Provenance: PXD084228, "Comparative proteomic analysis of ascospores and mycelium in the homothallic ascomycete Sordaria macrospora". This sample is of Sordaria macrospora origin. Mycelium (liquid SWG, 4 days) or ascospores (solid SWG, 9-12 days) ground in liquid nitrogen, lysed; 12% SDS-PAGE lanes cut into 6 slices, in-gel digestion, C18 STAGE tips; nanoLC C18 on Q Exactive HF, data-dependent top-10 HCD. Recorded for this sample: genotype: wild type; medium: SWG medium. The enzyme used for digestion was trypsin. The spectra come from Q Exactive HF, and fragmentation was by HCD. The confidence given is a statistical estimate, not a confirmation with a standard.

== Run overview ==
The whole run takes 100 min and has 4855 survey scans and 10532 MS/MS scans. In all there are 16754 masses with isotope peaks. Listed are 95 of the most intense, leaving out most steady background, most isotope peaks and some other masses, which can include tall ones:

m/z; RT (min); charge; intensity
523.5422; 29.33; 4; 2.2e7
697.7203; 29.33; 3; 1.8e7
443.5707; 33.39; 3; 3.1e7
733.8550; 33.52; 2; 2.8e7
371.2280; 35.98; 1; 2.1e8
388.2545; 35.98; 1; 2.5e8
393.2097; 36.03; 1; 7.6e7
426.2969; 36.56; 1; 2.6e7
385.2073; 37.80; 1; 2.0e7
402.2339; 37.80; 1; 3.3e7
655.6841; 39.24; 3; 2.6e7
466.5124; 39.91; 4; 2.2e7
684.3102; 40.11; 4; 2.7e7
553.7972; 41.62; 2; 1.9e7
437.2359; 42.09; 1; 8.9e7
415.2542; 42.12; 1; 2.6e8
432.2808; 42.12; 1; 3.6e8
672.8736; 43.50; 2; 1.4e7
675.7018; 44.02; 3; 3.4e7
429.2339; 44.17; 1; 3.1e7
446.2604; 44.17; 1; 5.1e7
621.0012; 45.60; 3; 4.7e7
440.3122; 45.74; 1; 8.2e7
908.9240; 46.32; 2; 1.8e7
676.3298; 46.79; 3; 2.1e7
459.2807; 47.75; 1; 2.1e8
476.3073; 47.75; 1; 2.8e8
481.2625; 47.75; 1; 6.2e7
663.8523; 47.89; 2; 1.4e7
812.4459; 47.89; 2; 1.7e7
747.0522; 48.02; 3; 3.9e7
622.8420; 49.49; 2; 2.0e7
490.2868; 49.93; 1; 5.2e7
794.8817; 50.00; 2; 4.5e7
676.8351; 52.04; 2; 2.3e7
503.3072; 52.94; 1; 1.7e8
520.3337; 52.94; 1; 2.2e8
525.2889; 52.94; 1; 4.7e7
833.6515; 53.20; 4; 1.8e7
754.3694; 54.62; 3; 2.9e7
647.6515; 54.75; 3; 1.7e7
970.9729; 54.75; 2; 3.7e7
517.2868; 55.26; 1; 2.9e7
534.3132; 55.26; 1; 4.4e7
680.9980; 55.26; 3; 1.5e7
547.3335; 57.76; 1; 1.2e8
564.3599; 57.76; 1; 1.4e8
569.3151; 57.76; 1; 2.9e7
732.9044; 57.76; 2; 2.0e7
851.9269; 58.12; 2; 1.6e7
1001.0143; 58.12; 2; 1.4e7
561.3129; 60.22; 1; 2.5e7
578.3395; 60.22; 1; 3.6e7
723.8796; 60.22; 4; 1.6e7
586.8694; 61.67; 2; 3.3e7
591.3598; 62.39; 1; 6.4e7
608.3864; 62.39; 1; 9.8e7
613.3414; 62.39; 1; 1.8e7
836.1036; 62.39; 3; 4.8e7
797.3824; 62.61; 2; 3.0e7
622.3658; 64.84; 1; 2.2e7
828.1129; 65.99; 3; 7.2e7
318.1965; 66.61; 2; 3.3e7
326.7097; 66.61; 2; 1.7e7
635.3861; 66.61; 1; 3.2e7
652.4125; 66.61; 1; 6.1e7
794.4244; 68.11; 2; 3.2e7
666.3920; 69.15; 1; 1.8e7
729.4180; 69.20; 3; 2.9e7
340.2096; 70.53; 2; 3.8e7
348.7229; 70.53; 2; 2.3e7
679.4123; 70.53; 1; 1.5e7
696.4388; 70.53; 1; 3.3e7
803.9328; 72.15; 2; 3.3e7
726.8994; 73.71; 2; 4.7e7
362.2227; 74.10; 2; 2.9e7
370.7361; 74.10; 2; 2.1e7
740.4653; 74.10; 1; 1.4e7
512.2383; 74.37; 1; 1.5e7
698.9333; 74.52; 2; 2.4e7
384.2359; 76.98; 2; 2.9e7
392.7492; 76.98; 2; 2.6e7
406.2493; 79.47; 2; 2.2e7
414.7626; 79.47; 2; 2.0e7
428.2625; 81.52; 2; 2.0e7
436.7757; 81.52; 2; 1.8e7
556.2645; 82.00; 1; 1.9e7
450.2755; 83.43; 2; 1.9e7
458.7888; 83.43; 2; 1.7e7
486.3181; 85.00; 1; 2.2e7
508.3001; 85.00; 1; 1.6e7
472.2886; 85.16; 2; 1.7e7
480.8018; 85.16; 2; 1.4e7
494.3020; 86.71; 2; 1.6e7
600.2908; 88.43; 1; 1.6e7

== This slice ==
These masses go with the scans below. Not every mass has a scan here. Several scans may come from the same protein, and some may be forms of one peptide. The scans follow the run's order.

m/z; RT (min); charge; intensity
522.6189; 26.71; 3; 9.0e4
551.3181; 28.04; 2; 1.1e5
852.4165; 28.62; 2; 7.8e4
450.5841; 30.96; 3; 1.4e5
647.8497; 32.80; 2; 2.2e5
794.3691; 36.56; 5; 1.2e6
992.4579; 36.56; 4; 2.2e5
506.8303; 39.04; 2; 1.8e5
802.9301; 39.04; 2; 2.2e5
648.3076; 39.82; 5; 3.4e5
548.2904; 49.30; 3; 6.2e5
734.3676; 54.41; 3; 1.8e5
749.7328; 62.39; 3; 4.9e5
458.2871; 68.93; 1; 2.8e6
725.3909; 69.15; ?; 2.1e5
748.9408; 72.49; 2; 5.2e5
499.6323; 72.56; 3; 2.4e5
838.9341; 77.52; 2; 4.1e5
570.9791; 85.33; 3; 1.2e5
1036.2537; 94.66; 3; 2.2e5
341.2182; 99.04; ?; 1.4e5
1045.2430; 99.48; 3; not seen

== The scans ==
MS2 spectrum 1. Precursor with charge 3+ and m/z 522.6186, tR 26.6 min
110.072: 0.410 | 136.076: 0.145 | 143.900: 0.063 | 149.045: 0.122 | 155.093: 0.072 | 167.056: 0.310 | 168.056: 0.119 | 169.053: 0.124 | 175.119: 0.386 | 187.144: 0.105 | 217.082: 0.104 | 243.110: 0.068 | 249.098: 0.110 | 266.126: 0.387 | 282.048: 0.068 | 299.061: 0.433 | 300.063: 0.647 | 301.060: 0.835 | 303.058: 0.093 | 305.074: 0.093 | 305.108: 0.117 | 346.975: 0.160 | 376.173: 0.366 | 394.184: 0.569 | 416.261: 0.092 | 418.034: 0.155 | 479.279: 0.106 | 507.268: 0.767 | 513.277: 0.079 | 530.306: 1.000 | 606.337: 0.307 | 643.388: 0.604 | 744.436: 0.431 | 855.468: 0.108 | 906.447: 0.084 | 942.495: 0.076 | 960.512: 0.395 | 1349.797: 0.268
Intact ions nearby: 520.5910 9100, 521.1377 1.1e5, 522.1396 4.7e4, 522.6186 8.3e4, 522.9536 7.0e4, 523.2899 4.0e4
Peak identities: 175.119 (y1 +R) | 416.261 (y3 +QI) | 530.306 (y4 +N) | 643.388 (y5 +I) | 744.436 (y6 +T) | 960.512 (y8 +SE) | 266.126 (b2 +HQ) | 394.184 (b3 +Q) | 507.268 (b4 +L) | 606.337 (b5 +V) | 513.277 (y4-NH3) | 855.468 (y7-H2O) | 942.495 (y8-H2O) | 249.098 (b2-NH3) | 376.173 (b3-H2O) | 217.082 (internal SE) | 243.110 (internal NQ) | 110.072 (imm H)
Top candidate: HQQLVSETINQIR
ID confidence: very strong, 99%
Other possibilities: none found
Protein: Cullin-1 (SMACR_07196, A0A8S8ZRM1)

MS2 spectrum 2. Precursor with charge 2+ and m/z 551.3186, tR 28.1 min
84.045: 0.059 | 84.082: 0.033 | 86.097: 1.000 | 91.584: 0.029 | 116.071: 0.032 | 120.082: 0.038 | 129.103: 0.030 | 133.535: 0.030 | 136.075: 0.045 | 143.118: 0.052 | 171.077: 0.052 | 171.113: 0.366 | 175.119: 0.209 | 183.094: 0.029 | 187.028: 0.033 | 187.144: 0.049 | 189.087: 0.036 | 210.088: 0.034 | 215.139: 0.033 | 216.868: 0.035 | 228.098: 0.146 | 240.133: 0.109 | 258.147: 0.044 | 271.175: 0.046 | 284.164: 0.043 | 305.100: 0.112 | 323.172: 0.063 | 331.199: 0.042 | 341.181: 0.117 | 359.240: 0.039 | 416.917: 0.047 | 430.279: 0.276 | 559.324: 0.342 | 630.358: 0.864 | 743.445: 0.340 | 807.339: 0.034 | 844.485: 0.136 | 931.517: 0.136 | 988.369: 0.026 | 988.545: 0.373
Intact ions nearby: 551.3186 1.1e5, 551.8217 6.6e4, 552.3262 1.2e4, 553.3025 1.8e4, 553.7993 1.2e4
Peak identities: 175.119 (y1 +R) | 359.240 (y3 +AI) | 430.279 (y4 +A) | 559.324 (y5 +E) | 630.358 (y6 +A) | 743.445 (y7 +L) | 844.485 (y8 +T) | 931.517 (y9 +S) | 988.545 (y10 +G) | 171.113 (b2 +IG) | 258.147 (b3 +S) | 271.175 (y2-NH3) | 240.133 (b3-H2O) | 341.181 (b4-H2O) | 143.118 (a2) | 171.077 (internal ST-H2O) | 187.144 (internal TL-CO) | 189.087 (internal ST) | 215.139 (internal TL) | 84.045 (imm E-H2O) | 86.097 (imm L/I)
Top candidate: IGSTLAEAAIR
ID confidence: very strong, 99%
Other possibilities: none found
Protein: Ribosome-associated complex subunit SSZ1 (SMACR_01370, A0A8S8ZW18)

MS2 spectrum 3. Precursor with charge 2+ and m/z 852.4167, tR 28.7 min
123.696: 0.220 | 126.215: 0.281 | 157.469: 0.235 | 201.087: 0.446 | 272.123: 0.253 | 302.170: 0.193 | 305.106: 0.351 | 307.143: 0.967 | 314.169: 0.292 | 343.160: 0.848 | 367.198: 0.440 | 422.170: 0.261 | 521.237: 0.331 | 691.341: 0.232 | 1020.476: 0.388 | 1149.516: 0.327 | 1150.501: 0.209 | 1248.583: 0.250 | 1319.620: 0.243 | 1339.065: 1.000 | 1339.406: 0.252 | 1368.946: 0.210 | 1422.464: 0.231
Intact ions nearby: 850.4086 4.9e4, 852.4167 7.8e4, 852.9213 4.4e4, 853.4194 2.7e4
Peak identities: 307.143 (y2 +C[Carbamidomethyl]K) | 422.170 (y3 +D) | 521.237 (y4 +V) | 691.341 (y6 +AV) | 1020.476 (y10) | 1149.516 (y11 +E) | 1248.583 (y12 +V) | 1319.620 (y13 +A) | 201.087 (b2 +EA) | 314.169 (b3 +I) | 367.198 (b4-H2O) | 343.160 (internal VEGG)
Top candidate: EAIAAVEGGQSAVVDC[Carbamidomethyl]K
ID confidence: very strong, 99%
Other possibilities: none found
Protein: Pyruvate decarboxylase (SMACR_04539, A0A8S8ZR47)

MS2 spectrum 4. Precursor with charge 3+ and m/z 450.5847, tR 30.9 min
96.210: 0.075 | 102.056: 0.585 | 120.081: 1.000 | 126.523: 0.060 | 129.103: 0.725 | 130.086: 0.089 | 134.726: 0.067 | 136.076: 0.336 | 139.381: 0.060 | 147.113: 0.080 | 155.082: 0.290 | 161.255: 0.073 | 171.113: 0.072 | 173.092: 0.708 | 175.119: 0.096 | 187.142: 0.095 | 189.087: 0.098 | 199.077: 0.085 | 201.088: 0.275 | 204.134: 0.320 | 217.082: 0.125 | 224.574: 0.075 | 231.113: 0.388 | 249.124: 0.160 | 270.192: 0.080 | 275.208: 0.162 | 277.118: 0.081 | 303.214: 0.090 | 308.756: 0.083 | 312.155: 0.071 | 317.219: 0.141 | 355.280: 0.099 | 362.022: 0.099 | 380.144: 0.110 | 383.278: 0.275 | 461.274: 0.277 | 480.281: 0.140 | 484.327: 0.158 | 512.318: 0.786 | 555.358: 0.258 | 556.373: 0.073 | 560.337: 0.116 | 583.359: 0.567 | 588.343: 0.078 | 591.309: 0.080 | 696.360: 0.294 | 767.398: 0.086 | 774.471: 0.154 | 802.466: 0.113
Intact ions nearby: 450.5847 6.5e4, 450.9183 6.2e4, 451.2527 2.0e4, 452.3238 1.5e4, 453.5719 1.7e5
Peak identities: 147.113 (y1 +K) | 204.134 (y2 +G) | 317.219 (y3 +L) | 480.281 (y4 +Y) | 696.360 (y6 +SE) | 767.398 (y7 +A) | 270.192 (b2 +RL) | 383.278 (b3 +I) | 512.318 (b4 +E) | 583.359 (b5 +A) | 129.103 (y1-H2O) | 130.086 (y1-NH3) | 591.309 (y5-H2O) | 355.280 (a3) | 484.327 (a4) | 555.358 (a5) | 380.144 (internal SEY) | 102.056 (imm E) | 136.076 (imm Y)
Top candidate: RLIEAASEYLGK
ID confidence: very strong, 99%
Other possibilities: none found
Protein: Ribosome-associated complex subunit SSZ1 (SMACR_01370, A0A8S8ZW18)

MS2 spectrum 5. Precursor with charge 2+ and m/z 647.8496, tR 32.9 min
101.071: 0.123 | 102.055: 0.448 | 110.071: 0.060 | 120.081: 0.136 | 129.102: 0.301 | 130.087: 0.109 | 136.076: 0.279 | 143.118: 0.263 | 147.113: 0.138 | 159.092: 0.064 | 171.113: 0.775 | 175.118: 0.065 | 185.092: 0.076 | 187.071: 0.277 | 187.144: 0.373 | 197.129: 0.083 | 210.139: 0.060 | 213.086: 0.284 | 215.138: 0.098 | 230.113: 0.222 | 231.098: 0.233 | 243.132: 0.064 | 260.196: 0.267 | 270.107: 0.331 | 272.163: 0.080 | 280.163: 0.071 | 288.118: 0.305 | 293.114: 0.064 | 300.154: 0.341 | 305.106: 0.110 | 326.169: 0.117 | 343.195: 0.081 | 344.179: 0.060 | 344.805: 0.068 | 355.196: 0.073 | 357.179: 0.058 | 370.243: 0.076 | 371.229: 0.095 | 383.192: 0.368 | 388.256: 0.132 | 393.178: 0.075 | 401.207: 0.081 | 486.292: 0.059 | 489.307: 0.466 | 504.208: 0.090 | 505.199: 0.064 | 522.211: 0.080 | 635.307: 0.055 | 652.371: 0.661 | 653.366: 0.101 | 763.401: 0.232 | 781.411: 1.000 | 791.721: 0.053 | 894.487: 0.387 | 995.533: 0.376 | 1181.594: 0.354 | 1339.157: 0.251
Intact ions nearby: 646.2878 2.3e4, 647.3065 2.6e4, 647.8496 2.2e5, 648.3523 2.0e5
Peak identities: 147.113 (y1 +K) | 260.196 (y2 +I) | 388.256 (y3 +Q) | 489.307 (y4 +T) | 652.371 (y5 +Y) | 781.411 (y6 +E) | 894.487 (y7 +I) | 995.533 (y8 +T) | 1181.594 (y10 +GE) | 171.113 (b2 +LG) | 300.154 (b3 +E) | 401.207 (b4 +T) | 129.102 (y1-H2O) | 130.087 (y1-NH3) | 370.243 (y3-H2O) | 371.229 (y3-NH3) | 763.401 (y6-H2O) | 383.192 (b4-H2O) | 143.118 (a2) | 272.163 (a3) | 187.071 (internal GE) | 187.144 (internal TI-CO) | 197.129 (internal TI-H2O) | 213.086 (internal ET-H2O) | 215.138 (internal TI) | 230.113 (internal TQ) | 231.098 (internal ET) | 243.132 (internal IE) | 270.107 (internal GET-H2O) | 288.118 (internal GET) | 293.114 (internal EY) | 326.169 (internal ETI-H2O) | 343.195 (internal TQI) | 344.179 (internal ETI) | 393.178 (internal YTQ) | 101.071 (imm Q) | 102.055 (imm E) | 136.076 (imm Y)
Top candidate: LGETIEYTQIK
ID confidence: very strong, 99%
Other possibilities: none found
Protein: Cullin-1 (SMACR_07196, A0A8S8ZRM1)

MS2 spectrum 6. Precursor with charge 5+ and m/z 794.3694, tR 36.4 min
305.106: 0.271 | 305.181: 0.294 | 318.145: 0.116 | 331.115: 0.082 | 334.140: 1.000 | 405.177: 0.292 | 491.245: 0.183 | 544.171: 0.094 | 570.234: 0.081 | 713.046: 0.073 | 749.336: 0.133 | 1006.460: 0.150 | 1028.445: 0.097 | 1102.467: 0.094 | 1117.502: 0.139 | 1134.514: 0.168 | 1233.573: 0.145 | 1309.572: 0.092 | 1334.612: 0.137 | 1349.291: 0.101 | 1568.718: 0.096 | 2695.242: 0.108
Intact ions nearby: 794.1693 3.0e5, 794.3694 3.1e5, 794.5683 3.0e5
Peak identities: 305.181 (y3 +ASK) | 491.245 (y5 +GE) | 749.336 (y7 +EE) | 1006.460 (y9 +EK) | 1134.514 (y10 +Q) | 1233.573 (y11 +V) | 1568.718 (y14 +SFT) | 334.140 (b3 +DFA) | 405.177 (b4 +A) | 1117.502 (y10-NH3)
Top candidate: DFAAVDPTHNHASAHPEDVEGTVSFTVQEKEEGEASK selected as M+2
ID confidence: moderate, 75%
Other possibilities: DFAAVDPTHN[Deamidated]HASAHPEDVEGTVSFTVQEKEEGEASK selected as M+1 (very weak, 10%)
Protein: Ribosome-associated complex subunit SSZ1 (SMACR_01370, A0A8S8ZW18)

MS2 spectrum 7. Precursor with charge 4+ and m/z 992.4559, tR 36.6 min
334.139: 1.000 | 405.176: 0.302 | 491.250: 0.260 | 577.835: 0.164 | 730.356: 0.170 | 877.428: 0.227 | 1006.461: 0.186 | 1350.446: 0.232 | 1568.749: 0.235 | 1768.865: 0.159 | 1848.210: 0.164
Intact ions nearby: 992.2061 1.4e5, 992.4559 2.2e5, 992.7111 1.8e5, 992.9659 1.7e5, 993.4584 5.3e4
Peak identities: 491.250 (y5) | 877.428 (y8 +KEE) | 1006.461 (y9 +E) | 1568.749 (y14) | 1768.865 (y16 +TV) | 334.139 (b3 +DFA) | 405.176 (b4 +A)
Top candidate: DFAAVDPTHNHASAHPEDVEGTVSFTVQEKEEGEASK selected as M+1
ID confidence: very weak, 30%
Other possibilities: DFAAVDPTHN[Deamidated]HASAHPEDVEGTVSFTVQEKEEGEASK (very weak, 30%)
Protein: Ribosome-associated complex subunit SSZ1 (SMACR_01370, A0A8S8ZW18), if the peptide is right

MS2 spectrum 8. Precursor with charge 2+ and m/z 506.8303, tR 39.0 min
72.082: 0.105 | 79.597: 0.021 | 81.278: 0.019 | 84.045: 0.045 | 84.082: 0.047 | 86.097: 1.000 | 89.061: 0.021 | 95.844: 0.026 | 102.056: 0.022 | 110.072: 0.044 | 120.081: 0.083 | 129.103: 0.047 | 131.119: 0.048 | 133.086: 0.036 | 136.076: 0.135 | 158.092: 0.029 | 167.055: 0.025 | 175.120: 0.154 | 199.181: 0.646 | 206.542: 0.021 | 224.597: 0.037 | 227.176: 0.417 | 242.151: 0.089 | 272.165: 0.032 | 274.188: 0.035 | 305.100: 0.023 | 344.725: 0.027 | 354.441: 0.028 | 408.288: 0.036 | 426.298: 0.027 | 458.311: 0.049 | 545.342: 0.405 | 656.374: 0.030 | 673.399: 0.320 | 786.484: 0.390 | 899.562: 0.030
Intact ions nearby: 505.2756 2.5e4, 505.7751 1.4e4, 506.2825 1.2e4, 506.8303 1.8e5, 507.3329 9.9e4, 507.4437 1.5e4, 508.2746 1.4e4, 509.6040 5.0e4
Peak identities: 175.120 (y1 +R) | 274.188 (y2 +V) | 458.311 (y4 +AI) | 545.342 (y5 +S) | 673.399 (y6 +Q) | 786.484 (y7 +L) | 899.562 (y8 +L) | 227.176 (b2 +LL) | 158.092 (y1-NH3) | 656.374 (y6-NH3) | 199.181 (a2) | 242.151 (internal LQ) | 72.082 (imm V) | 84.045 (imm Q-NH3) | 86.097 (imm L/I)
Top candidate: LLLQSAIVR
ID confidence: very strong, 99%
Other possibilities: none found
Protein: Cullin-1 (SMACR_07196, A0A8S8ZRM1)

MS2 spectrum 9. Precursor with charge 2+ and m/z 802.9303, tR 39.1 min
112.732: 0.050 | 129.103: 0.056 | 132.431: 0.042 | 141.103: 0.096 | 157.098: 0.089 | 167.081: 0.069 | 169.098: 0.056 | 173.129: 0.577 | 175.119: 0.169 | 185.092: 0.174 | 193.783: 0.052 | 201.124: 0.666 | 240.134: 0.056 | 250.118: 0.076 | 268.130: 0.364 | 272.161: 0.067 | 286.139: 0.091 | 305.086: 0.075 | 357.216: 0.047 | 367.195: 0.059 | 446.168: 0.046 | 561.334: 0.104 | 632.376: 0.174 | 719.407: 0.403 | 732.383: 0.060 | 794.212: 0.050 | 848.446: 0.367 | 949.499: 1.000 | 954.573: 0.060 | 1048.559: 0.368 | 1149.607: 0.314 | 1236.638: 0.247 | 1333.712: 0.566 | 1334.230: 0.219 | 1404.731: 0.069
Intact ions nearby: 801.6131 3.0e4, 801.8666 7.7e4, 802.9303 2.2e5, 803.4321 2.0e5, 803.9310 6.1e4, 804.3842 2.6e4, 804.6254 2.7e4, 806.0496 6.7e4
Peak identities: 175.119 (y1 +R) | 561.334 (y5) | 632.376 (y6 +A) | 719.407 (y7 +S) | 848.446 (y8 +E) | 949.499 (y9 +T) | 1048.559 (y10 +V) | 1149.607 (y11 +T) | 1236.638 (y12 +S) | 1333.712 (y13 +P) | 1404.731 (y14 +A) | 201.124 (b2 +SL) | 272.161 (b3 +A) | 173.129 (a2) | 141.103 (internal AP-CO) | 157.098 (internal PS-CO) | 167.081 (internal PS-H2O) | 169.098 (internal AP) | 185.092 (internal PS) | 268.130 (internal PST-H2O) | 286.139 (internal PST)
Top candidate: SLAPSTVTESASSIVR
ID confidence: very strong, 99%
Other possibilities: none found
Protein: Zn(2)-C6 fungal-type domain-containing protein (SMACR_09436, A0A8S8ZFT0)

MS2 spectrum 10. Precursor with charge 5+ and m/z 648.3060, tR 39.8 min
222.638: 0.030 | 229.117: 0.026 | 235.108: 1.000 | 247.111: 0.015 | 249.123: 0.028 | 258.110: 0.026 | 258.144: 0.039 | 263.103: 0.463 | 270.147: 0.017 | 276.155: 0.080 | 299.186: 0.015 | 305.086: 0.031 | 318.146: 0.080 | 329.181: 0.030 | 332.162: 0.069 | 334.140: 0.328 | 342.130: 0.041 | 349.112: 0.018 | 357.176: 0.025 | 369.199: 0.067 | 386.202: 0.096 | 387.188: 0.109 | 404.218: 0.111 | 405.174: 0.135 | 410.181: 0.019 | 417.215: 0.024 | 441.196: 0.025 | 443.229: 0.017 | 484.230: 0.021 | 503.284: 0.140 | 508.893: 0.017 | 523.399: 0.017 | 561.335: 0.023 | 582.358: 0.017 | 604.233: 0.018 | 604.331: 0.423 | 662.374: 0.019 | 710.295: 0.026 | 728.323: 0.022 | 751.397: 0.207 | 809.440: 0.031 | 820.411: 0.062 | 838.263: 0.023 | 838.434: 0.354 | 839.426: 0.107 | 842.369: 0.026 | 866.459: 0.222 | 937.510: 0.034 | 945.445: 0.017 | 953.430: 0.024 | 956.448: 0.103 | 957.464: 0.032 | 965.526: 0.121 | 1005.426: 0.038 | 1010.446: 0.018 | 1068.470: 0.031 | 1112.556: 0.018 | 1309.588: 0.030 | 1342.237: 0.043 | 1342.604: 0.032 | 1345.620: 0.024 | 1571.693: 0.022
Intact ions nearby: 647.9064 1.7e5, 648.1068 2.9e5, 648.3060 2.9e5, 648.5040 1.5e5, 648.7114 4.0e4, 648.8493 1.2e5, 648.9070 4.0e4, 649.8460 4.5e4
Peak identities: 276.155 (y2 +EK) | 404.218 (y3 +Q) | 503.284 (y4 +V) | 604.331 (y5 +T) | 751.397 (y6 +F) | 838.434 (y7 +S) | 937.510 (y8 +V) | 263.103 (b2 +DF) | 334.140 (b3 +A) | 405.174 (b4 +A) | 1068.470 (b10) | 1571.693 (b15) | 258.144 (y2-H2O) | 386.202 (y3-H2O) | 387.188 (y3-NH3) | 820.411 (y7-H2O) | 235.108 (a2) | 229.117 (internal VE) | 249.123 (internal FT) | 258.110 (internal QE) | 329.181 (internal TVQ) | 342.130 (internal PED) | 357.176 (internal VQE) | 410.181 (internal NHAS) | 441.196 (internal PEDV)
Top candidate: DFAAVDPTHNHASAHPEDVEGTVSFTVQEK selected as M+2
ID confidence: strong, 85%
Other possibilities: none found
Protein: Ribosome-associated complex subunit SSZ1 (SMACR_01370, A0A8S8ZW18)

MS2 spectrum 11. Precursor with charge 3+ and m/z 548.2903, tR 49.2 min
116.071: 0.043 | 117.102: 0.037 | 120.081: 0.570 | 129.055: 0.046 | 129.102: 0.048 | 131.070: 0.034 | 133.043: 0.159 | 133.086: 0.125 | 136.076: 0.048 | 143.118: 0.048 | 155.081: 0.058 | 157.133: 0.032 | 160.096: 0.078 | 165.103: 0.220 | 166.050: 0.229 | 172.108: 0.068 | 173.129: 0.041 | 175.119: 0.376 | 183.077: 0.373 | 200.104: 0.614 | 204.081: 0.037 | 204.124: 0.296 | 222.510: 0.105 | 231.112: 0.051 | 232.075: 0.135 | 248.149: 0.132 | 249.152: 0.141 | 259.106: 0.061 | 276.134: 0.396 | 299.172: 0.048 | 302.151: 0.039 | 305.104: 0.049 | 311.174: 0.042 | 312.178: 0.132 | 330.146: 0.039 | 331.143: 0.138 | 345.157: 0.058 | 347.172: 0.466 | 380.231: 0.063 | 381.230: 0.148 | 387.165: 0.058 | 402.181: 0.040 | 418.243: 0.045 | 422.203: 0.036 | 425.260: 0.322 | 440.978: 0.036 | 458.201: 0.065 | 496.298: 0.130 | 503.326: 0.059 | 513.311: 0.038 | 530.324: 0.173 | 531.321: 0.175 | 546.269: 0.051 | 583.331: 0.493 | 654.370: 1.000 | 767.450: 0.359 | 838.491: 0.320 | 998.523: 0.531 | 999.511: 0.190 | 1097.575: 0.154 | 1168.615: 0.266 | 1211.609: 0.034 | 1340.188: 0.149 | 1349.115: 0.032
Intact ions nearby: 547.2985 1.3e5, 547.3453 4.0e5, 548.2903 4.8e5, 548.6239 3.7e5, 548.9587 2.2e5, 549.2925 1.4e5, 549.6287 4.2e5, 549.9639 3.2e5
Peak identities: 175.119 (y1 +R) | 312.178 (y2 +H) | 425.260 (y3 +L) | 496.298 (y4 +A) | 583.331 (y5 +S) | 654.370 (y6 +A) | 767.450 (y7 +I) | 838.491 (y8 +A) | 998.523 (y9 +C[Carbamidomethyl]) | 1097.575 (y10 +V) | 1168.615 (y11 +A) | 200.104 (b2 +AQ) | 347.172 (b3 +F) | 546.269 (b5 +QA) | 183.077 (b2-NH3) | 330.146 (b3-NH3) | 458.201 (b4-NH3) | 172.108 (a2) | 204.081 (internal C[Carbamidomethyl]A-CO) | 232.075 (internal C[Carbamidomethyl]A) | 276.134 (internal QF) | 299.172 (internal QAV) | 331.143 (internal AVC[Carbamidomethyl]) | 345.157 (internal C[Carbamidomethyl]AI) | 402.181 (internal AVC[Carbamidomethyl]A) | 120.081 (imm F) | 133.043 (imm C(cam))
Top candidate: AQFQAVC[Carbamidomethyl]AIASALHR
ID confidence: very strong, 99%
Other possibilities: none found
Protein: Vacuolar protein sorting-associated protein 35 (SMACR_01064, A0A8S8ZM29)

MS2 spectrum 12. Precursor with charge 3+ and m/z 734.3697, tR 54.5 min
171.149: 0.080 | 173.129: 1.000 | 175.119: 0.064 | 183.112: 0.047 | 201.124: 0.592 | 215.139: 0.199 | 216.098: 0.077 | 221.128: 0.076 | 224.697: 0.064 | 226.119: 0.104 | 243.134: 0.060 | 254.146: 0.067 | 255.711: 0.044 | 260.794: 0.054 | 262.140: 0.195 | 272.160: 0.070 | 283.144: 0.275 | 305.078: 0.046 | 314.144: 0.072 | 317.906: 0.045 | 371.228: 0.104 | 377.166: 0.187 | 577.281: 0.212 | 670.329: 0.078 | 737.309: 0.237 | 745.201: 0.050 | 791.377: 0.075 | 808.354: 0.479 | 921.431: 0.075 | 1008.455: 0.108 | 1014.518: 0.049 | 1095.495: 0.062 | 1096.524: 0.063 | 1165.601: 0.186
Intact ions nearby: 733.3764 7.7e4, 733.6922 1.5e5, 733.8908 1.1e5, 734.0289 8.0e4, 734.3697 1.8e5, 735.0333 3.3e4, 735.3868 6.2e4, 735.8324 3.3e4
Peak identities: 262.140 (y2 +DK) | 377.166 (y3 +D) | 577.281 (y5 +TV) | 737.309 (y6 +C[Carbamidomethyl]) | 808.354 (y7 +A) | 921.431 (y8 +I) | 1008.455 (y9 +S) | 1095.495 (y10 +S) | 201.124 (b2 +TV) | 371.228 (b4 +IG) | 183.112 (b2-H2O) | 173.129 (a2) | 215.139 (internal IT) | 272.160 (internal GIT)
Top candidate: TVIGITFGNSNSSIAC[Carbamidomethyl]TVDDK selected as M+2
ID confidence: moderate, 80%
Other possibilities: none found
Protein: Ribosome-associated complex subunit SSZ1 (SMACR_01370, A0A8S8ZW18), if the peptide is right

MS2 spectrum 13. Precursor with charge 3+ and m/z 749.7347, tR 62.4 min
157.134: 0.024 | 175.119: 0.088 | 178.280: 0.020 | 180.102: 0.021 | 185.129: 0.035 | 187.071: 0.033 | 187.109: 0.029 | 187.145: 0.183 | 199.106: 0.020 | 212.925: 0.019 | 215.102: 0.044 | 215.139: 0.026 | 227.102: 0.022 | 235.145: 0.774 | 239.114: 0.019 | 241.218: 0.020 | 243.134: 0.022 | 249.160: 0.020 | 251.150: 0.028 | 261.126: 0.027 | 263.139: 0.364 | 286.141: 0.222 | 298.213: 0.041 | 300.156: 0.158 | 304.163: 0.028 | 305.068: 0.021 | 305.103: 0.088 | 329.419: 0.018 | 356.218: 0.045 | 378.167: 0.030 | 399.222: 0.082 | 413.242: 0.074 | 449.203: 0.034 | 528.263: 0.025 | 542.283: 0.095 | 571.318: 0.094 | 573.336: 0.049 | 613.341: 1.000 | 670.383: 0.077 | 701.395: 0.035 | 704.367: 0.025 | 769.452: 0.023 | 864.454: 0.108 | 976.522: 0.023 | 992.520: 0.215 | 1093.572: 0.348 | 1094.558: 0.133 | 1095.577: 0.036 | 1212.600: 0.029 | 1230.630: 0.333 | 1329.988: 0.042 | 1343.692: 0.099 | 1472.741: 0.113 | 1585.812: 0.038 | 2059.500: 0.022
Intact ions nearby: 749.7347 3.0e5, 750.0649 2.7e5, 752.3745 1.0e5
Peak identities: 175.119 (y1 +R) | 304.163 (y2 +E) | 573.336 (y5 +GLV) | 701.395 (y6 +Q) | 864.454 (y7 +Y) | 992.520 (y8 +Q) | 1093.572 (y9 +T) | 1230.630 (y10 +H) | 1343.692 (y11 +I) | 1472.741 (y12 +E) | 1585.812 (y13 +L) | 263.139 (b2 +VY) | 1212.600 (y10-H2O) | 235.145 (a2) | 157.134 (internal AL-CO) | 185.129 (internal AL) | 187.071 (internal DA) | 187.109 (internal VD-CO) | 215.102 (internal VD) | 215.139 (internal LE-CO) | 239.114 (internal HT) | 243.134 (internal LE) | 251.150 (internal IH) | 286.141 (internal VDA) | 298.213 (internal ALL) | 300.156 (internal DAL) | 356.218 (internal LLE) | 378.167 (internal YVD) | 399.222 (internal VDAL) | 413.242 (internal DALL) | 449.203 (internal YVDA)
Top candidate: VYVDALLEIHTQYQGLVER selected as M+1
ID confidence: very strong, 99%
Other possibilities: none found
Protein: Cullin-1 (SMACR_07196, A0A8S8ZRM1)

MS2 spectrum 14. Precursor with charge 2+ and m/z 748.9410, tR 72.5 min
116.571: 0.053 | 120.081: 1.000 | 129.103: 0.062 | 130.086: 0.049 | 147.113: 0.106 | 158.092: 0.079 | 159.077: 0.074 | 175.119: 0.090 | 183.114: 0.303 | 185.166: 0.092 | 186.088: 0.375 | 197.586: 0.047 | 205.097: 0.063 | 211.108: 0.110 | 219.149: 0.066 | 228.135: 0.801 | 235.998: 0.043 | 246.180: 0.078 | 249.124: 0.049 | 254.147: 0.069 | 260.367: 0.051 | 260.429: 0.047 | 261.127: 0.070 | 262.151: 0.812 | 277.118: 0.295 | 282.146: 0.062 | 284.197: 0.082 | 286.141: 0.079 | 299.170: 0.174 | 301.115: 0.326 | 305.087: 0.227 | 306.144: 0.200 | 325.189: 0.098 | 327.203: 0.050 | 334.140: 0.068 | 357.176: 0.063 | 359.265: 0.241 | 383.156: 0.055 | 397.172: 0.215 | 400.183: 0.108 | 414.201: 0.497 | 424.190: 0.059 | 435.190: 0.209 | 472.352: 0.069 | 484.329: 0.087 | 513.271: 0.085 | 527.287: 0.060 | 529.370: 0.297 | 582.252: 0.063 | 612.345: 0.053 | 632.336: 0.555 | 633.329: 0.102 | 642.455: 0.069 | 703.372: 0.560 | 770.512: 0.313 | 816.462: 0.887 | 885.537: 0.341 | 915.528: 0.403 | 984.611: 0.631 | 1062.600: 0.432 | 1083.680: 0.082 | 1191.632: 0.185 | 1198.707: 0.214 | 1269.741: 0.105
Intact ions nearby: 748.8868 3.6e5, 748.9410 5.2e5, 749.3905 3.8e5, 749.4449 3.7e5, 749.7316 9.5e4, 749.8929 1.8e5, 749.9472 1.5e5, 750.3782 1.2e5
Peak identities: 147.113 (y1 +K) | 246.180 (y2 +V) | 359.265 (y3 +L) | 472.352 (y4 +I) | 529.370 (y5 +G) | 642.455 (y6 +L) | 770.512 (y8 +GA) | 885.537 (y9 +D) | 984.611 (y10 +V) | 1083.680 (y11 +V) | 1198.707 (y12 +D) | 1269.741 (y13 +A) | 228.135 (b2 +LN) | 299.170 (b3 +A) | 414.201 (b4 +D) | 513.271 (b5 +V) | 129.103 (y1-H2O) | 130.086 (y1-NH3) | 211.108 (b2-NH3) | 282.146 (b3-NH3) | 397.172 (b4-NH3) | 284.197 (internal LGI) | 286.141 (internal ADV) | 301.115 (internal NAD) | 357.176 (internal DGAL) | 400.183 (internal NADV)
Top candidate: LNADVVDGALGILVK
ID confidence: very strong, 99%
Other possibilities: none found
Protein: Cullin-1 (SMACR_07196, A0A8S8ZRM1)

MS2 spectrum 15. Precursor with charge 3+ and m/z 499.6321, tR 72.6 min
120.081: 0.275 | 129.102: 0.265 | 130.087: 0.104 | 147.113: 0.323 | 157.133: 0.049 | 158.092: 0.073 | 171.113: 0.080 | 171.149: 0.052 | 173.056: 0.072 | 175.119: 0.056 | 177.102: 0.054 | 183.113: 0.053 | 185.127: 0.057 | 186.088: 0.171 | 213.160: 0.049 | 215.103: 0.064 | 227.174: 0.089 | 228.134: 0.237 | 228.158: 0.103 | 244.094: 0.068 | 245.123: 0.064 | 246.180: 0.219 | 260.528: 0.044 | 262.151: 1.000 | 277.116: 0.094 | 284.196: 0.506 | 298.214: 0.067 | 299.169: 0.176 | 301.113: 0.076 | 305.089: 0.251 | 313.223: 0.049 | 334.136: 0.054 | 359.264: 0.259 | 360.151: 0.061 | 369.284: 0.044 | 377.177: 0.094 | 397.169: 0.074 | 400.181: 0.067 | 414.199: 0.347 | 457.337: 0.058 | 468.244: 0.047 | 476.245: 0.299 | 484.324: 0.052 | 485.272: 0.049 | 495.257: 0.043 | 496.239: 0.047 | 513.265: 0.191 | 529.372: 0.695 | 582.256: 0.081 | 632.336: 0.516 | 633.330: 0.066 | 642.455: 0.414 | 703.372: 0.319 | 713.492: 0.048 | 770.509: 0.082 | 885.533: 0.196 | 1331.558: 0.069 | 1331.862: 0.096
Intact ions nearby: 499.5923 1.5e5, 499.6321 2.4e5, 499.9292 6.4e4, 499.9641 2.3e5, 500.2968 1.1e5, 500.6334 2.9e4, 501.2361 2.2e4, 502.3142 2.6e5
The same neutral mass as scan 14, in a different charge state and at about the same time. The peaks in common include that scan's b5, y1, y2, y3, y5, y6, y8 and y9.
Peak identities: 147.113 (y1 +K) | 246.180 (y2 +V) | 359.264 (y3 +L) | 529.372 (y5 +GI) | 642.455 (y6 +L) | 713.492 (y7 +A) | 770.509 (y8 +G) | 885.533 (y9 +D) | 228.134 (b2 +LN) | 299.169 (b3 +A) | 414.199 (b4 +D) | 513.265 (b5 +V) | 129.102 (y1-H2O) | 130.087 (y1-NH3) | 313.223 (y6-NH3++) | 397.169 (b4-NH3) | 495.257 (b5-H2O) | 496.239 (b5-NH3) | 485.272 (a5) | 244.094 (internal DGA) | 284.196 (internal LGI) | 301.113 (internal NAD) | 400.181 (internal NADV)
Top candidate: LNADVVDGALGILVK
ID confidence: strong, 90%
Other possibilities: none found
Protein: Cullin-1 (SMACR_07196, A0A8S8ZRM1)

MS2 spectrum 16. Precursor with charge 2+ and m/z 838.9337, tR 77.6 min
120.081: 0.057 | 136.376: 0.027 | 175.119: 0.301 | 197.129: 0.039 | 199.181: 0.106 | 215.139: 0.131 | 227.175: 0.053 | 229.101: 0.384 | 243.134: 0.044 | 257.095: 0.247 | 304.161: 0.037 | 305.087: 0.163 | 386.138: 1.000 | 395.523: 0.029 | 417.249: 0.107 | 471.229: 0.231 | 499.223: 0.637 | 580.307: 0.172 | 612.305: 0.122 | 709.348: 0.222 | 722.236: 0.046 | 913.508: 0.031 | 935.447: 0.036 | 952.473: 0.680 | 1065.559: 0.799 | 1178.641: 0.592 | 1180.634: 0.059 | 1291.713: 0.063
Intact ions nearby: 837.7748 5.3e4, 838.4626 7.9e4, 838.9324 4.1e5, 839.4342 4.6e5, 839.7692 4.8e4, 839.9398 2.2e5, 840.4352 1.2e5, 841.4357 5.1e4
Peak identities: 175.119 (y1 +R) | 304.161 (y2 +E) | 417.249 (y3 +L) | 580.307 (y4 +Y) | 709.348 (y5 +E) | 952.473 (y7 +DK) | 1065.559 (y8 +L) | 1178.641 (y9 +L) | 1291.713 (y10 +I) | 257.095 (b2 +C[Pyro-carbamidomethyl]I) | 386.138 (b3 +E) | 499.223 (b4 +I) | 612.305 (b5 +L) | 935.447 (y7-NH3) | 229.101 (a2) | 471.229 (a4) | 199.181 (internal IL-CO) | 215.139 (internal IE-CO) | 227.175 (internal IL) | 243.134 (internal IE)
Top candidate: C[Pyro-carbamidomethyl]IEILLDKEYLER
ID confidence: moderate, 75%
Other possibilities: none found
Protein: Cullin-1 (SMACR_07196, A0A8S8ZRM1), if the peptide is right

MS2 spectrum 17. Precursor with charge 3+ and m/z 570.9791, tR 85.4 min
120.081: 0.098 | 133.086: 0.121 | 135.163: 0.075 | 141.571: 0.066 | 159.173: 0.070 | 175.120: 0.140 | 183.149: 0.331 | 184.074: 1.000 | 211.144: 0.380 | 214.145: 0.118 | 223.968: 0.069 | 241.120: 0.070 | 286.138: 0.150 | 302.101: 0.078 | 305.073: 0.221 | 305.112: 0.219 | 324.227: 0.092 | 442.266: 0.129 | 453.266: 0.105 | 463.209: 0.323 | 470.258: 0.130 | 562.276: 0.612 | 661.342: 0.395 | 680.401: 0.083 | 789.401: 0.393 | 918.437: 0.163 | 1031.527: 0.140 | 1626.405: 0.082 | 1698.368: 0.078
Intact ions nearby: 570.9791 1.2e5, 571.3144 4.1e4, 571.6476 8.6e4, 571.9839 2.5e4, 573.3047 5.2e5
Peak identities: 175.120 (y1 +R) | 463.209 (y3 +QC[Carbamidomethyl]) | 562.276 (y4 +V) | 661.342 (y5 +V) | 789.401 (y6 +Q) | 918.437 (y7 +E) | 1031.527 (y8 +L) | 286.138 (b3 +N[Deamidated]GI) | 470.258 (b5 +LA) | 680.401 (b7 +PL) | 442.266 (a5) | 183.149 (internal PL-CO) | 211.144 (internal PL) | 324.227 (internal PLL) | 453.266 (internal PLLE)
Top candidate: N[Deamidated]GILAPLLEQVVQC[Carbamidomethyl]R
ID confidence: strong, 95%
Other possibilities: none found
Protein: Vacuolar protein sorting-associated protein 35 (SMACR_01064, A0A8S8ZM29)

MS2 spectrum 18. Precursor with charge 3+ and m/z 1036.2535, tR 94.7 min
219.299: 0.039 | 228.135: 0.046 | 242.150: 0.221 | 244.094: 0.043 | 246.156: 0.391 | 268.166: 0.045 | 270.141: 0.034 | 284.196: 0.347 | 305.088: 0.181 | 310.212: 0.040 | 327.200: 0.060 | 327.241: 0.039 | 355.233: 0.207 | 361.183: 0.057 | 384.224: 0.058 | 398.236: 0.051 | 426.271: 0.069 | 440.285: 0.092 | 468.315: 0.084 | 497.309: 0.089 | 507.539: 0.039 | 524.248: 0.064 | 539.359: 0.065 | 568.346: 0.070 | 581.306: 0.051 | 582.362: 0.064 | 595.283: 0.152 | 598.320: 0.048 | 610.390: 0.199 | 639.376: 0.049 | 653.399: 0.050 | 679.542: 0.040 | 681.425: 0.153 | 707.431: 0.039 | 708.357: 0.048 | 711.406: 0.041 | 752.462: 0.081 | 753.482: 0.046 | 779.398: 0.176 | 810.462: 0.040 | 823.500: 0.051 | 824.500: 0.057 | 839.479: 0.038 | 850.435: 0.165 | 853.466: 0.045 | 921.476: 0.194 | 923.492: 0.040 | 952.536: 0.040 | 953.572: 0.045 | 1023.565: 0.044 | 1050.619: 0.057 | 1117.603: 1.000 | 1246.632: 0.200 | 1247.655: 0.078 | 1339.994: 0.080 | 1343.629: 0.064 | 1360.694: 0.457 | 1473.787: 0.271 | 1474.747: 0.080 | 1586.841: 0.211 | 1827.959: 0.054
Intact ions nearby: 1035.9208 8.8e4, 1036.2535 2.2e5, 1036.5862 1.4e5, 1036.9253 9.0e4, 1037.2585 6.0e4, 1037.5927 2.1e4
Peak identities: 246.156 (y2 +AR) | 361.183 (y3 +D) | 524.248 (y4 +Y) | 595.283 (y5 +A) | 708.357 (y6 +L) | 779.398 (y7 +A) | 850.435 (y8 +A) | 921.476 (y9 +A) | 1117.603 (y11 +PV) | 1246.632 (y12 +E) | 1360.694 (y13 +N) | 1473.787 (y14 +I) | 1586.841 (y15 +L) | 284.196 (b3 +VAL) | 468.315 (b5 +LA) | 539.359 (b6 +A) | 610.390 (b7 +A) | 681.425 (b8 +A) | 752.462 (b9 +A) | 823.500 (b10 +A) | 1050.619 (b12 +NL) | 228.135 (internal NL) | 242.150 (internal LQ) | 244.094 (internal NE) | 268.166 (internal PVA) | 327.200 (internal LAAA) | 355.233 (internal LQL) | 824.500 (b10 M+1)
Top candidate: VALLAAAAAANLEVLQLINEPVAAALAYDAR selected as M+1
ID confidence: strong, 95%
Other possibilities: none found
Protein: Ribosome-associated complex subunit SSZ1 (SMACR_01370, A0A8S8ZW18)

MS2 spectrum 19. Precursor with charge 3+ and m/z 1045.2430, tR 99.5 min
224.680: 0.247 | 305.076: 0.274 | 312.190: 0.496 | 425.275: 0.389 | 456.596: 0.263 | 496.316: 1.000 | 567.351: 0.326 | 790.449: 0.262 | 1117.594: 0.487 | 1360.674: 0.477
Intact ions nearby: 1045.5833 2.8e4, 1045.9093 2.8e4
Peak identities: 1117.594 (y11) | 1360.674 (y13 +NE) | 312.190 (b3 +[Formyl]-VAL) | 425.275 (b4 +L) | 496.316 (b5 +A) | 567.351 (b6 +A)
Top candidate: [Formyl]-VALLAAAAAANLEVLQLINEPVAAALAYDAR
ID confidence: weak, 40%
Other possibilities: none found
Protein: Ribosome-associated complex subunit SSZ1 (SMACR_01370, A0A8S8ZW18), if the peptide is right

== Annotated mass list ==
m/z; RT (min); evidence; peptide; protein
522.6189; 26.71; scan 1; HQQLVSETINQIR; Cullin-1 (A0A8S8ZRM1)
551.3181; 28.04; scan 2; IGSTLAEAAIR; Ribosome-associated complex subunit SSZ1 (A0A8S8ZW18)
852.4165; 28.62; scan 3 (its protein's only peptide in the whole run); EAIAAVEGGQSAVVDC[Carbamidomethyl]K; Pyruvate decarboxylase (A0A8S8ZR47) (rests on one peptide)
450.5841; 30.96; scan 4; RLIEAASEYLGK; Ribosome-associated complex subunit SSZ1 (A0A8S8ZW18)
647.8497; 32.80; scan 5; LGETIEYTQIK; Cullin-1 (A0A8S8ZRM1)
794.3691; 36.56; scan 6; DFAAVDPTHNHASAHPEDVEGTVSFTVQEKEEGEASK selected as M+2 (uncertain); Ribosome-associated complex subunit SSZ1 (A0A8S8ZW18)
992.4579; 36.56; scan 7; DFAAVDPTHNHASAHPEDVEGTVSFTVQEKEEGEASK selected as M+1 (only a guess); Ribosome-associated complex subunit SSZ1 (A0A8S8ZW18), if the peptide is right
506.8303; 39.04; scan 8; LLLQSAIVR; Cullin-1 (A0A8S8ZRM1)
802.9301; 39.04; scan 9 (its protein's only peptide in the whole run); SLAPSTVTESASSIVR; Zn(2)-C6 fungal-type domain-containing protein (A0A8S8ZFT0) (rests on one peptide)
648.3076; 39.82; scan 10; DFAAVDPTHNHASAHPEDVEGTVSFTVQEK selected as M+2; Ribosome-associated complex subunit SSZ1 (A0A8S8ZW18)
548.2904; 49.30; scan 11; AQFQAVC[Carbamidomethyl]AIASALHR; Vacuolar protein sorting-associated protein 35 (A0A8S8ZM29)
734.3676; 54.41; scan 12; TVIGITFGNSNSSIAC[Carbamidomethyl]TVDDK selected as M+2 (uncertain); Ribosome-associated complex subunit SSZ1 (A0A8S8ZW18), if the peptide is right
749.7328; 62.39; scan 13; VYVDALLEIHTQYQGLVER selected as M+1; Cullin-1 (A0A8S8ZRM1)
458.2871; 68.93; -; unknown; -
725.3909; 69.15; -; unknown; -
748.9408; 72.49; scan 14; LNADVVDGALGILVK; Cullin-1 (A0A8S8ZRM1)
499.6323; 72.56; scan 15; LNADVVDGALGILVK; Cullin-1 (A0A8S8ZRM1)
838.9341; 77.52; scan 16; C[Pyro-carbamidomethyl]IEILLDKEYLER (uncertain); Cullin-1 (A0A8S8ZRM1), if the peptide is right
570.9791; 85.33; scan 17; N[Deamidated]GILAPLLEQVVQC[Carbamidomethyl]R; Vacuolar protein sorting-associated protein 35 (A0A8S8ZM29)
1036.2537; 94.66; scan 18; VALLAAAAAANLEVLQLINEPVAAALAYDAR selected as M+1; Ribosome-associated complex subunit SSZ1 (A0A8S8ZW18)
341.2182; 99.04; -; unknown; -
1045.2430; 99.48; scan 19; [Formyl]-VALLAAAAAANLEVLQLINEPVAAALAYDAR (only a guess); Ribosome-associated complex subunit SSZ1 (A0A8S8ZW18), if the peptide is right

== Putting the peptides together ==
- Scans 1, 5, 8, 13, 14 and 15: 5 peptides of Cullin-1 (SMACR_07196, A0A8S8ZRM1). These scans cover residues 195-205, 367-385, 637-651, 711-719 and 729-741 of its 776 residues. Scan 16 may belong here too.
- Scans 2, 4, 6, 10 and 18: 5 peptides of Ribosome-associated complex subunit SSZ1 (SMACR_01370, A0A8S8ZW18). These scans cover residues 86-122, 135-146, 165-195 and 522-532 of its 571 residues. Scans 7, 12 and 19 may belong here too.
- Scans 11 and 17: 2 peptides of Vacuolar protein sorting-associated protein 35 (SMACR_01064, A0A8S8ZM29). These scans cover residues 233-247 and 713-727 of its 885 residues.